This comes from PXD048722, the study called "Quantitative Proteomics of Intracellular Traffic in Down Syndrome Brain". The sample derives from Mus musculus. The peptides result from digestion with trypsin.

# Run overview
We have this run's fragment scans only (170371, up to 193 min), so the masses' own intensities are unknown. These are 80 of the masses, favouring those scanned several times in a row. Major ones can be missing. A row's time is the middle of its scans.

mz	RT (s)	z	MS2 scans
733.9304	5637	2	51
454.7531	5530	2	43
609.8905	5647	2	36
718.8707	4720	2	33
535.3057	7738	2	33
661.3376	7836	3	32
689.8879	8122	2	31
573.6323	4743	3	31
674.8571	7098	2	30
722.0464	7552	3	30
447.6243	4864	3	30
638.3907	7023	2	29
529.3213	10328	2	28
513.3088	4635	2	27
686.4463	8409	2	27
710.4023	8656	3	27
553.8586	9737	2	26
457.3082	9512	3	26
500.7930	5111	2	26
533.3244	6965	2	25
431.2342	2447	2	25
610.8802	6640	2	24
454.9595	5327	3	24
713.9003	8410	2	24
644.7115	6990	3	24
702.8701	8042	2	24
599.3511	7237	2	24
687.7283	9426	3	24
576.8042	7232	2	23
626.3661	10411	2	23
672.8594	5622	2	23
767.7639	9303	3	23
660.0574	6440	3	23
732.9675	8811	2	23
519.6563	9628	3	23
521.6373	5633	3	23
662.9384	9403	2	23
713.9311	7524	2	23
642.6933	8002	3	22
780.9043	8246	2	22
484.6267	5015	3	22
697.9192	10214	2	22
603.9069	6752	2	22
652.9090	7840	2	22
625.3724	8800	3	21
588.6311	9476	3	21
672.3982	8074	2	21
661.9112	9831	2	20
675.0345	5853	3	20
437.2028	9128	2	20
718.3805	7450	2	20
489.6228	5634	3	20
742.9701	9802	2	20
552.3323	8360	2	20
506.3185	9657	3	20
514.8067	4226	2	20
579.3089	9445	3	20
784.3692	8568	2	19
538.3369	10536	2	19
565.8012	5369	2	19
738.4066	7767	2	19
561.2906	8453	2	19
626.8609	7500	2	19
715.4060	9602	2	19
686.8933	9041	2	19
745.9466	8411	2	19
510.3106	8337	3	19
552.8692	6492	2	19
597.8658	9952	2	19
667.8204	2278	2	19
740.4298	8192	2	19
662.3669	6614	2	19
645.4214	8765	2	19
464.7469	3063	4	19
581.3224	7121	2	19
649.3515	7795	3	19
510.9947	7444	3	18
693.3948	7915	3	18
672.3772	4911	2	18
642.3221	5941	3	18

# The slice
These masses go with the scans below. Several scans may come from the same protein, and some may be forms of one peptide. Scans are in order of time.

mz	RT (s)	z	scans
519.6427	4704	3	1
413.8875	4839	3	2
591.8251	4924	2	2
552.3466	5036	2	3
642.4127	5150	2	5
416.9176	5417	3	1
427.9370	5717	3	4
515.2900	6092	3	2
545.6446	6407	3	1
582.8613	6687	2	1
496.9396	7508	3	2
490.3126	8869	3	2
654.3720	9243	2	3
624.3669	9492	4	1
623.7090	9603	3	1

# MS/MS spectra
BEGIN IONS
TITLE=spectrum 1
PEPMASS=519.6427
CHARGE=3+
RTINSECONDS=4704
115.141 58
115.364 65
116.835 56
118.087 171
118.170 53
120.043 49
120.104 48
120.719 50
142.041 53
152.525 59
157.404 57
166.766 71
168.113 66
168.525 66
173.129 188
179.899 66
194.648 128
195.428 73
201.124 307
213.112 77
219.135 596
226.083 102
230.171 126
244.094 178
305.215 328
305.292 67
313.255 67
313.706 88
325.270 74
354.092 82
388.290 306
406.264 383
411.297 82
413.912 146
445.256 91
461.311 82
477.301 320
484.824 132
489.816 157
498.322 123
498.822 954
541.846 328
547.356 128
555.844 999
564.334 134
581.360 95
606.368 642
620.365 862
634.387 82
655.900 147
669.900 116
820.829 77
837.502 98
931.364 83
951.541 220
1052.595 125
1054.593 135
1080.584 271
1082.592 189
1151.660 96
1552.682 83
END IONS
Identified fragments: 118.087 [y1], 201.124 [y2-H2O], 219.135 [y2], 226.083 [NE-H2O internal], 244.094 [NE internal], 305.215 [whole tag], 406.264 [b1], 477.301 [b2], 489.816 [b4-H2O^2], 498.822 [b4^2], 547.356 [K[+304.2071]N internal], 555.844 [b5^2], 564.334 [b3], 620.365 [b6^2], 634.387 [SK[+304.2071]N internal], 669.900 [b7^2], 1151.660 [y8]
Sequence: [+304.2071]-TASK[+304.2071]NEVTV [high, 99%]

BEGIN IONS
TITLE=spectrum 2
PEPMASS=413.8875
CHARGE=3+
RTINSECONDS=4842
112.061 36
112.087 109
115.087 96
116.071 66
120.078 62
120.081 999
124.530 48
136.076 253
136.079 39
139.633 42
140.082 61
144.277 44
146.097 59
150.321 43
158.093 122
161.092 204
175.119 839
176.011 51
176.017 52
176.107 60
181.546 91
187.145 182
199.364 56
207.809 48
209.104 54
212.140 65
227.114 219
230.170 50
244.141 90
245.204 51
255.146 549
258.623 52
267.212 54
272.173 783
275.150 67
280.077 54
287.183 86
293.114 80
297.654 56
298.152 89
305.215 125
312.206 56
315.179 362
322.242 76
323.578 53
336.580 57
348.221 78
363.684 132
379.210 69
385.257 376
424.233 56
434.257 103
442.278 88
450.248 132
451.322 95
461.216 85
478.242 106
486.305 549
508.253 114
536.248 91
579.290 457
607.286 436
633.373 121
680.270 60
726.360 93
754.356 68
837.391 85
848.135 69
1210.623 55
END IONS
Identified fragments: 112.087 [Imm-R-NH3], 120.081 [Imm-F], 136.076 [Imm-Y], 158.093 [b3^2], 175.119 [y1], 244.141 [SR internal], 255.146 [y2-NH3], 272.173 [y2], 287.183 [a3], 293.114 [YE internal], 298.152 [b3-NH3], 315.179 [b3], 385.257 [y3], 450.248 [a4], 461.216 [b4-NH3], 478.242 [b4], 486.305 [y4], 536.248 [SRYE internal], 579.290 [a5], 607.286 [b5], 633.373 [y5], 726.360 [a6], 754.356 [b6], 837.391 [b7-H2O]
Sequence: ASRYEFTLPR [high, 99%]

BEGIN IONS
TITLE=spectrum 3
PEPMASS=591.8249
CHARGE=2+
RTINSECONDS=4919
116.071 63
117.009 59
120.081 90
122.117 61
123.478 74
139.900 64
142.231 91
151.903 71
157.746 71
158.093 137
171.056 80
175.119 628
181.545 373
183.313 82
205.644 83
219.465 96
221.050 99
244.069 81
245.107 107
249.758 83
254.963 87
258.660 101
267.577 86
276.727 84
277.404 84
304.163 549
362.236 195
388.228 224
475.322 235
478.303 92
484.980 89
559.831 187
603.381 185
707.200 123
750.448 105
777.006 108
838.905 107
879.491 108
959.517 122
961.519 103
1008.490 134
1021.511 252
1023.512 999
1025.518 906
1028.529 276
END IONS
Identified fragments: 120.081 [Imm-F], 158.093 [y1-NH3], 175.119 [y1], 304.163 [y2], 362.236 [b1], 475.322 [b2], 603.381 [b3], 750.448 [b4], 879.491 [b5]
Sequence: [+304.2071]-GLQFEER [high, 98%]

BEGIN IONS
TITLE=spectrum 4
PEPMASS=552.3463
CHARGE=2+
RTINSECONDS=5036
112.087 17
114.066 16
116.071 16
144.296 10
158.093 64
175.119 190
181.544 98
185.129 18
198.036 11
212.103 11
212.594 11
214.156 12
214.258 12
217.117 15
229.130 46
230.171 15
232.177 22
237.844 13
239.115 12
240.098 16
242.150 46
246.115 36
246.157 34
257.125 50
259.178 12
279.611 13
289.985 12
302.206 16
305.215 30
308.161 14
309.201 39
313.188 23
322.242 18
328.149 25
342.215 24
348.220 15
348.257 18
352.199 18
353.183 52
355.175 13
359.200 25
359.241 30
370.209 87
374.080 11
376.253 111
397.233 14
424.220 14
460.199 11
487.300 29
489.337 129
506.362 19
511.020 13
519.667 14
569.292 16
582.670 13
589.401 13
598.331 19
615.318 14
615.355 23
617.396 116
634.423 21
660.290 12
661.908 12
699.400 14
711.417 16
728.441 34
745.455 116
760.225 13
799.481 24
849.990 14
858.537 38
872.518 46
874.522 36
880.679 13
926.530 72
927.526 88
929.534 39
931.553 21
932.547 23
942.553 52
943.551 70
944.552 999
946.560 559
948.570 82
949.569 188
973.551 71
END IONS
Identified fragments: 112.087 [Imm-R-NH3], 158.093 [y1-NH3], 175.119 [y1], 229.130 [y2-NH3], 246.157 [y2], 305.215 [whole tag], 313.188 [QLA internal], 342.215 [y3-NH3], 348.257 [a1], 359.241 [y3], 370.209 [LQQ internal], 376.253 [b1], 487.300 [y4], 489.337 [b2], 589.401 [a3], 598.331 [y5-NH3], 615.355 [y5], 617.396 [b3], 711.417 [y6-NH3], 728.441 [y6], 745.455 [b4], 858.537 [b5]
Sequence: [+304.2071]-ALQQLAR [high, 99%]

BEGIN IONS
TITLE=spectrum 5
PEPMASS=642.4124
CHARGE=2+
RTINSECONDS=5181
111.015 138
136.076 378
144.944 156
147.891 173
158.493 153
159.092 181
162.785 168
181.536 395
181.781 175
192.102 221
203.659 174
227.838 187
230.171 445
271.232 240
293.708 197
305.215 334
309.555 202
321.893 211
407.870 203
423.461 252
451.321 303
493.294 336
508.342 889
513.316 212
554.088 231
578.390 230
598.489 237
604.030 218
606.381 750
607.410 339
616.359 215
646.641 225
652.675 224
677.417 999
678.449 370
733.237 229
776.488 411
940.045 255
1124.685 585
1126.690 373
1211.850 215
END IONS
Identified fragments: 305.215 [whole tag], 451.321 [y1], 493.294 [b2], 508.342 [y2], 578.390 [a3], 606.381 [b3], 607.410 [y3], 677.417 [b4], 678.449 [y4], 776.488 [b5]
Sequence: [+304.2071]-STLAVGK[+304.2071] [high, 98%]

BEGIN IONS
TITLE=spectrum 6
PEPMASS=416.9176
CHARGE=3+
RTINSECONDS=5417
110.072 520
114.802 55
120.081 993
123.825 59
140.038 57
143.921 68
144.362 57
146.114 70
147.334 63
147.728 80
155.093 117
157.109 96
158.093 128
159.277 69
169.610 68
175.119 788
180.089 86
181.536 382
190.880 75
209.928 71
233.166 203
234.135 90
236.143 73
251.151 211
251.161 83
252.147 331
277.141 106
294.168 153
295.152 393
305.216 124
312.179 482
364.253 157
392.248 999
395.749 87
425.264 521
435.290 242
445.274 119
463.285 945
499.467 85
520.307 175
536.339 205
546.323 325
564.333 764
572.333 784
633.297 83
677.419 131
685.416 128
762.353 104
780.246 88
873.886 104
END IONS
Identified fragments: 110.072 [Imm-H], 120.081 [Imm-F], 157.109 [y1-H2O], 158.093 [y1-NH3], 175.119 [y1], 251.151 [IH internal], 294.168 [y2-H2O], 295.152 [y2-NH3], 305.216 [whole tag], 312.179 [y2], 364.253 [a1], 392.248 [b1], 425.264 [y3], 435.290 [a2], 445.274 [b2-H2O], 463.285 [b2], 536.339 [a3], 546.323 [b3-H2O], 564.333 [b3], 572.333 [y4], 677.419 [b4], 685.416 [y5]
Sequence: [+304.2071]-SATLFIHR [high, 99%]

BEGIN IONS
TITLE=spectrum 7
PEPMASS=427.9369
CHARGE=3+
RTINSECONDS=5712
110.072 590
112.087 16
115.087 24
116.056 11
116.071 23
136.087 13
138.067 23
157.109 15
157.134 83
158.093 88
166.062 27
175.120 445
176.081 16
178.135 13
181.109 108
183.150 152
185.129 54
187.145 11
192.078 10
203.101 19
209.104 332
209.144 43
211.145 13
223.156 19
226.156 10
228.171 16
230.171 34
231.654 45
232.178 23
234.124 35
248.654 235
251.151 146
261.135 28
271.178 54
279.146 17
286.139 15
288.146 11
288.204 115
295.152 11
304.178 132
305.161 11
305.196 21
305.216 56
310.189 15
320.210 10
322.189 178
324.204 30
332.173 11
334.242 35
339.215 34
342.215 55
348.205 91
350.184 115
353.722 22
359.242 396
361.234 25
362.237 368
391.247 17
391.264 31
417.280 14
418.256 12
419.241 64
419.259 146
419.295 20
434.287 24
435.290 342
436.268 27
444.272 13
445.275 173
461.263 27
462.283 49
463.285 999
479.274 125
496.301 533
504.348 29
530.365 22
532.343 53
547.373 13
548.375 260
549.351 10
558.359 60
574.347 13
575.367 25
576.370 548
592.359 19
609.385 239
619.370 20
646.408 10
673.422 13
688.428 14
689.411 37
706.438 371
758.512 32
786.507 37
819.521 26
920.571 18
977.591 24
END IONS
Identified fragments: 110.072 [Imm-H], 112.087 [Imm-R-NH3], 157.109 [y1-H2O], 157.134 [AL-CO internal], 158.093 [y1-NH3], 175.120 [y1], 181.109 [HA-CO internal], 183.150 [LP-CO internal], 185.129 [AL internal], 209.104 [HA internal], 211.145 [LP internal], 223.156 [LH-CO internal], 248.654 [y4^2], 251.151 [LH internal], 271.178 [y2-NH3], 288.204 [y2], 305.196 [y5^2], 305.216 [whole tag], 322.189 [LHA internal], 334.242 [a1], 342.215 [y3-NH3], 348.205 [PLH internal], 353.722 [y6^2], 359.242 [y3], 362.237 [b1], 419.241 [PLHA internal], 435.290 [a2], 445.275 [b2-H2O], 462.283 [b6^2], 463.285 [b2], 479.274 [y4-NH3], 496.301 [y4], 548.375 [a3], 558.359 [b3-H2O], 576.370 [b3], 592.359 [y5-NH3], 609.385 [y5], 673.422 [b4], 689.411 [y6-NH3], 706.438 [y6], 758.512 [a5], 786.507 [b5], 819.521 [y7], 920.571 [y8]
Sequence: [+304.2071]-GTLPLHALR [high, 99%]

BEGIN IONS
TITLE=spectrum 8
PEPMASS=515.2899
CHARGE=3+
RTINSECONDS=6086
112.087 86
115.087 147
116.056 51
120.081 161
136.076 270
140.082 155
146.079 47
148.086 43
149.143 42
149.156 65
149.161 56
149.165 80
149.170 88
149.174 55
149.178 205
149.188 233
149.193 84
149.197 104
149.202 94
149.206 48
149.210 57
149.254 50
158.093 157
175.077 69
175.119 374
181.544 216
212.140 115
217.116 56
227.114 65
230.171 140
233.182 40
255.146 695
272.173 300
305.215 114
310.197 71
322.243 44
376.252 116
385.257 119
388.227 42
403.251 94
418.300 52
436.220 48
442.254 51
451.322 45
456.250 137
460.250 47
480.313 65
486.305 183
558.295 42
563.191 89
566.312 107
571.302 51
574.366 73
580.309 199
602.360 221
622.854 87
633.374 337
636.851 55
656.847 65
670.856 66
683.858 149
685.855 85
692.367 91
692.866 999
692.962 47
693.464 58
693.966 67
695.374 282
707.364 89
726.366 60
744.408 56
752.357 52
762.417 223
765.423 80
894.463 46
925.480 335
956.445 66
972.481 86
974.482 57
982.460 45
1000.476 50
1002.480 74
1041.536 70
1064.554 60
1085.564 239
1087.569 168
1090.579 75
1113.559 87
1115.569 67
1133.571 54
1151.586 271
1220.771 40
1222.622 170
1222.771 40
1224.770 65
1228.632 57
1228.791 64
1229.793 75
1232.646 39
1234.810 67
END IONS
Relative to scan 2, this peptide measures about 304.21 Da heavier. The peaks in common include scan 2's y1, y2, y3, y4 and y5. Moved by the same mass, divided by the ion's charge: that scan's b3^2 to 310.197.
Identified fragments: 112.087 [Imm-R-NH3], 120.081 [Imm-F], 136.076 [Imm-Y], 158.093 [y1-NH3], 175.119 [y1], 255.146 [y2-NH3], 272.173 [y2], 305.215 [whole tag], 310.197 [b3^2], 376.252 [b1], 385.257 [y3], 456.250 [b5^2], 486.305 [y4], 571.302 [b7-H2O^2], 580.309 [b7^2], 602.360 [b3-NH3], 633.374 [y5], 636.851 [b8^2], 744.408 [y6-H2O], 762.417 [y6], 765.423 [b4-NH3], 894.463 [b5-NH3], 925.480 [y7], 1041.536 [b6-NH3], 1064.554 [y8-NH3], 1151.586 [y9-NH3]
Sequence: [+304.2071]-ASRYEFTLPR [high, 99%]

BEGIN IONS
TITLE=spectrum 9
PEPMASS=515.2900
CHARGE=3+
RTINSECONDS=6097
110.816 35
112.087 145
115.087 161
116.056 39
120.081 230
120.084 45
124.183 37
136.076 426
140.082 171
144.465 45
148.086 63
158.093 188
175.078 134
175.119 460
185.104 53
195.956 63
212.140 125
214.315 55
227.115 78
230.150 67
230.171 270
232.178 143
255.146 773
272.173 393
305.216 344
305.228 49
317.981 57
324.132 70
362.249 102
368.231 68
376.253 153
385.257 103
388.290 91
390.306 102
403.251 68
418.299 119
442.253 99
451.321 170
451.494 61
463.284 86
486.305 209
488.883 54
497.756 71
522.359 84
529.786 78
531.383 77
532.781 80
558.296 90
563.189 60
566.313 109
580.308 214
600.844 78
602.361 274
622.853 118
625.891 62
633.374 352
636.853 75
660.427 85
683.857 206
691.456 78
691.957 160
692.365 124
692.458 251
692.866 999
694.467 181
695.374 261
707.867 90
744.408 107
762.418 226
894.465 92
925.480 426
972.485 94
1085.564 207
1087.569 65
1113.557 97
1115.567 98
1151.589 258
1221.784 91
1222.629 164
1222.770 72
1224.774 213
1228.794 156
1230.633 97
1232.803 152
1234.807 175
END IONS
Same precursor as scan 8 and at about the same time. Recurring here: scan 8's b8^2, y1, y2, y3, y4, y5, y6 and y7.
Identified fragments: 112.087 [Imm-R-NH3], 120.081 [Imm-F], 136.076 [Imm-Y], 158.093 [y1-NH3], 175.119 [y1], 255.146 [y2-NH3], 272.173 [y2], 305.216 [whole tag], 368.231 [y3-NH3], 376.253 [b1], 385.257 [y3], 463.284 [b2], 486.305 [y4], 529.786 [b6^2], 532.781 [y8-NH3^2], 580.308 [b7^2], 602.361 [b3-NH3], 633.374 [y5], 636.853 [b8^2], 744.408 [y6-H2O], 762.418 [y6], 894.465 [b5-NH3], 925.480 [y7], 1151.589 [y9-NH3]
Sequence: [+304.2071]-ASRYEFTLPR [high, 99%]

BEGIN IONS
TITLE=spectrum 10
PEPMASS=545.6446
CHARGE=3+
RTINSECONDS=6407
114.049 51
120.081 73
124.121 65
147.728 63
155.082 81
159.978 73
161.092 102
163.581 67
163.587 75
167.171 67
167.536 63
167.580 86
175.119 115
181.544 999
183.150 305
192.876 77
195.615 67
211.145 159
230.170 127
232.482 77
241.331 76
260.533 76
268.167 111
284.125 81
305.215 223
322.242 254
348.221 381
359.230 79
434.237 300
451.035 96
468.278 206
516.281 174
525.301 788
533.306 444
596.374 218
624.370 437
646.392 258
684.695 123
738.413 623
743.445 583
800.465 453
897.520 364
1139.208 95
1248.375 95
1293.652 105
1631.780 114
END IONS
Identified fragments: 155.082 [PG internal], 175.119 [y1], 183.150 [PI-CO internal], 211.145 [PI internal], 268.167 [GPI internal], 305.215 [whole tag], 434.237 [y4], 468.278 [b1], 516.281 [y5-NH3], 525.301 [b2], 533.306 [y5], 596.374 [a3], 624.370 [b3], 646.392 [y6], 738.413 [b4], 743.445 [y7], 800.465 [y8], 897.520 [y9]
Sequence: [+304.2071]-YGVNPGPIVGTTR [high, 99%]

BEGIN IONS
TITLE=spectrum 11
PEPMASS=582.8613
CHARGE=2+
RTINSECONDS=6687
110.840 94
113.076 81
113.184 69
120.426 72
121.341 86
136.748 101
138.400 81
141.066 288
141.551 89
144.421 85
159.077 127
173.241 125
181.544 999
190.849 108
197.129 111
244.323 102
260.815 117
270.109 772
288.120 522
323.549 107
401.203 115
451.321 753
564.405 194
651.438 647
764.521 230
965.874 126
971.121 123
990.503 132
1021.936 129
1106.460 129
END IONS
Identified fragments: 141.066 [b2-H2O], 159.077 [b2], 270.109 [b3-H2O], 288.120 [b3], 401.203 [b4], 451.321 [y1], 564.405 [y2], 651.438 [y3], 764.521 [y4]
Sequence: ASEILSLK[+304.2071] [high, 99%]

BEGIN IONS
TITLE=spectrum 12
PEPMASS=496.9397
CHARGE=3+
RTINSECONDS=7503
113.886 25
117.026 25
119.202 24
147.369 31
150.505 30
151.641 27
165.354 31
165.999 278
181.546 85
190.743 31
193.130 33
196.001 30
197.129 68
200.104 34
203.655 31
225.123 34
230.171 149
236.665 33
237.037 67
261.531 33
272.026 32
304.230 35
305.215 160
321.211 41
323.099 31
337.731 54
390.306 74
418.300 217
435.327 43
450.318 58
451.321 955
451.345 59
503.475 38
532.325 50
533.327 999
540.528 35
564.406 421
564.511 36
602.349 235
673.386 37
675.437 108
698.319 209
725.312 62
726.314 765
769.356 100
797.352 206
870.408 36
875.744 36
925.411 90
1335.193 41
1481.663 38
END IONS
Identified fragments: no assignments
Sequence: unknown

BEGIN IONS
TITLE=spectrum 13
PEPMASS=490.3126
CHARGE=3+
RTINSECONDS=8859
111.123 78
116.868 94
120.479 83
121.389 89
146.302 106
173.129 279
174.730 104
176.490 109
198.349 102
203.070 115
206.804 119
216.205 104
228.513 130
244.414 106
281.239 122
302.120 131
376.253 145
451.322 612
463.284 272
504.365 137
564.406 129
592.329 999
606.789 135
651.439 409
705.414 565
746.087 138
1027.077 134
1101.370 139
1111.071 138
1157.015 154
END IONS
Against scan 11, this peptide measures about 304.21 Da heavier. Shared peaks include scan 11's y1, y2 and y3. Moved by the same mass: that scan's b2 to 463.284, b3 to 592.329, b4 to 705.414.
Identified fragments: 376.253 [b1], 451.322 [y1], 463.284 [b2], 564.406 [y2], 592.329 [b3], 651.439 [y3], 705.414 [b4]
Sequence: [+304.2071]-ASEILSLK[+304.2071] [high, 99%]

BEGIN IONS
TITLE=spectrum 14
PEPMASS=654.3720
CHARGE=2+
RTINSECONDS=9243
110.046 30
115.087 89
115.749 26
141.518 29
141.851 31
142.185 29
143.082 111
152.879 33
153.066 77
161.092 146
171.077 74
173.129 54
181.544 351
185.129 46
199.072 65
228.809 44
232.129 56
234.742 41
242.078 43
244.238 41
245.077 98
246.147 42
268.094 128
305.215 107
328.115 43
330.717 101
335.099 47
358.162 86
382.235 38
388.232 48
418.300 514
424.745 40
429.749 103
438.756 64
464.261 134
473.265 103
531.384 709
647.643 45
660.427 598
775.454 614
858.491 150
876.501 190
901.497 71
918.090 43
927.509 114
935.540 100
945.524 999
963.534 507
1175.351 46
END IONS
Identified fragments: 143.082 [y2-H2O], 161.092 [y2], 185.129 [IA internal], 232.129 [y3], 245.077 [ED internal], 305.215 [whole tag], 358.162 [LED internal], 418.300 [b1], 531.384 [b2], 660.427 [b3], 775.454 [b4], 858.491 [b5-H2O], 876.501 [b5], 935.540 [a6], 945.524 [b6-H2O], 963.534 [b6]
Sequence: [+304.2071]-LLEDTSIAAA [high, 99%]

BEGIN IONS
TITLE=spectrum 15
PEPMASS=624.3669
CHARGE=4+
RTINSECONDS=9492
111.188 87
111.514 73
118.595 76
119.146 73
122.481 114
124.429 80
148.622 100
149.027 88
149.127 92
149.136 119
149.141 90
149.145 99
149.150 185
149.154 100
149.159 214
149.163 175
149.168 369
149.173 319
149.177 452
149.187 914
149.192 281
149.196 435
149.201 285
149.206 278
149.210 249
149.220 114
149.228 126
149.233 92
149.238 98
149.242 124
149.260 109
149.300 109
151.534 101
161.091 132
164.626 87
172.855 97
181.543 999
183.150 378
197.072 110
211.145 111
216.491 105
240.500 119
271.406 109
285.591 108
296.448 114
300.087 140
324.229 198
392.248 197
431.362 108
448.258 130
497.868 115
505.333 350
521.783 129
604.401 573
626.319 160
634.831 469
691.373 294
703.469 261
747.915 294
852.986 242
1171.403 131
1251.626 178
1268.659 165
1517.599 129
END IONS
Identified fragments: 324.229 [PIL internal], 392.248 [b1], 505.333 [b2], 521.783 [y8^2], 604.401 [b3], 626.319 [y10-NH3^2], 634.831 [y10^2], 691.373 [y11^2], 703.469 [b4], 747.915 [y12^2], 852.986 [y14^2], 1251.626 [y10-NH3], 1268.659 [y10]
Sequence: [+304.2071]-SIVVSPILIPENQRQPFPR [high, 99%]

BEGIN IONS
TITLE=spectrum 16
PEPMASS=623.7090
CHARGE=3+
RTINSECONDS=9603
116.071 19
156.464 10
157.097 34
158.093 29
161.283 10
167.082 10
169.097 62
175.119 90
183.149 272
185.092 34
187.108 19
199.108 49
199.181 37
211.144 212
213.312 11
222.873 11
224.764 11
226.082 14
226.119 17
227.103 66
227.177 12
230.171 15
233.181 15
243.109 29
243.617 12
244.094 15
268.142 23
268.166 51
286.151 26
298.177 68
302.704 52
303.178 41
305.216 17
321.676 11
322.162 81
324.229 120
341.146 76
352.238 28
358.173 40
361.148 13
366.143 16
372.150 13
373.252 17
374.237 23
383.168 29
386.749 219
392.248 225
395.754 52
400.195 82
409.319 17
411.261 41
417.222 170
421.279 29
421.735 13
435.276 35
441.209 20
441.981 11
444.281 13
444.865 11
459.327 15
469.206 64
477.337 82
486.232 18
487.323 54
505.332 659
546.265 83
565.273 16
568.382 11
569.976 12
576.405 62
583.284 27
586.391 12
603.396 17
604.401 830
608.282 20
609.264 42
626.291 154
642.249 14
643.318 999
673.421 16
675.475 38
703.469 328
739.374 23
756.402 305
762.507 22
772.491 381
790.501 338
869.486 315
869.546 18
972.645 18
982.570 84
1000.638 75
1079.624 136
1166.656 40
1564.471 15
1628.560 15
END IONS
Compared with scan 15, this peptide measures about 625.33 Da lighter. The peaks in common include scan 15's b1, b2, b3 and b4. Shifted by that mass, divided by the ion's charge: scan 15's y10 to 643.318 (y5 here), y10^2 to 322.162 (y5^2 here).
Identified fragments: 157.097 [SP-CO internal], 158.093 [y1-NH3], 167.082 [SP-H2O internal], 169.097 [VS-H2O internal], 175.119 [y1], 183.149 [PI-CO internal], 185.092 [SP internal], 187.108 [VS internal], 199.108 [PE-CO internal], 199.181 [IL-CO internal], 211.144 [PI internal], 226.082 [EN-H2O internal], 227.103 [PE internal], 227.177 [IL internal], 243.109 [NQ internal], 244.094 [EN internal], 286.151 [y2-NH3], 298.177 [SPI internal], 303.178 [y2], 305.216 [whole tag], 322.162 [y5^2], 324.229 [PIL internal], 341.146 [PEN internal], 372.150 [ENQ internal], 392.248 [b1], 400.195 [y3-NH3], 411.261 [SPIL internal], 417.222 [y3], 469.206 [PENQ internal], 477.337 [a2], 487.323 [b2-H2O], 505.332 [b2], 546.265 [y4], 576.405 [a3], 586.391 [b3-H2O], 604.401 [b3], 626.291 [y5-NH3], 643.318 [y5], 675.475 [a4], 703.469 [b4], 739.374 [y6-NH3], 756.402 [y6], 762.507 [a5], 772.491 [b5-H2O], 790.501 [b5], 869.486 [y7], 869.546 [b6-H2O], 972.645 [a7], 982.570 [y8], 1000.638 [b7], 1079.624 [y9], 1166.656 [y10]
Sequence: [+304.2071]-SIVVSPILIPENQR [high, 99%]

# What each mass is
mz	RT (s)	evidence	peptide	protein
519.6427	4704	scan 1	[+304.2071]-TASK[+304.2071]NEVTV	Shisa7
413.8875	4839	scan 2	ASRYEFTLPR	Shisa7
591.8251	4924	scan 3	[+304.2071]-GLQFEER	Tmem132b
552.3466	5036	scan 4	[+304.2071]-ALQQLAR	Lzts1
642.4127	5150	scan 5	[+304.2071]-STLAVGK[+304.2071]	Tmem132b
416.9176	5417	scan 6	[+304.2071]-SATLFIHR	Tmem132b
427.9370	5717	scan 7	[+304.2071]-GTLPLHALR	Shisa7
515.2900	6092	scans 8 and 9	[+304.2071]-ASRYEFTLPR	Shisa7
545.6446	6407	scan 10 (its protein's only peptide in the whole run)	[+304.2071]-YGVNPGPIVGTTR	Tmpo (rests on one peptide)
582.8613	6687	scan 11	ASEILSLK[+304.2071]	Lzts1
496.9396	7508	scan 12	unassigned	-
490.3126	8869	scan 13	[+304.2071]-ASEILSLK[+304.2071]	Lzts1
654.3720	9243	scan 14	[+304.2071]-LLEDTSIAAA	Trappc11
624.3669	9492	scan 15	[+304.2071]-SIVVSPILIPENQRQPFPR	Cdh13
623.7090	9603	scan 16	[+304.2071]-SIVVSPILIPENQR	Cdh13

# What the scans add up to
- Scans 1, 2, 7, 8 and 9: 3 peptides of Protein shisa-7 (Shisa7, Q8C3Q5). These scans cover residues 365-373, 416-425 and 550-558 of its 558 residues.
- Scans 3, 5 and 6: 3 peptides of Transmembrane protein 132B (Tmem132b, F7BAB2). These scans cover residues 73-80, 779-785 and 975-981 of its 1078 residues.
- Scans 4, 11 and 13: 2 peptides of Leucine zipper putative tumor suppressor 1 (Lzts1, P60853). These scans cover residues 407-414 and 566-572 of its 599 residues.
- Scans 15 and 16: 2 peptides of Cadherin-13 (Cdh13, Q9WTR5). These scans cover residues 139-157 of its 714 residues.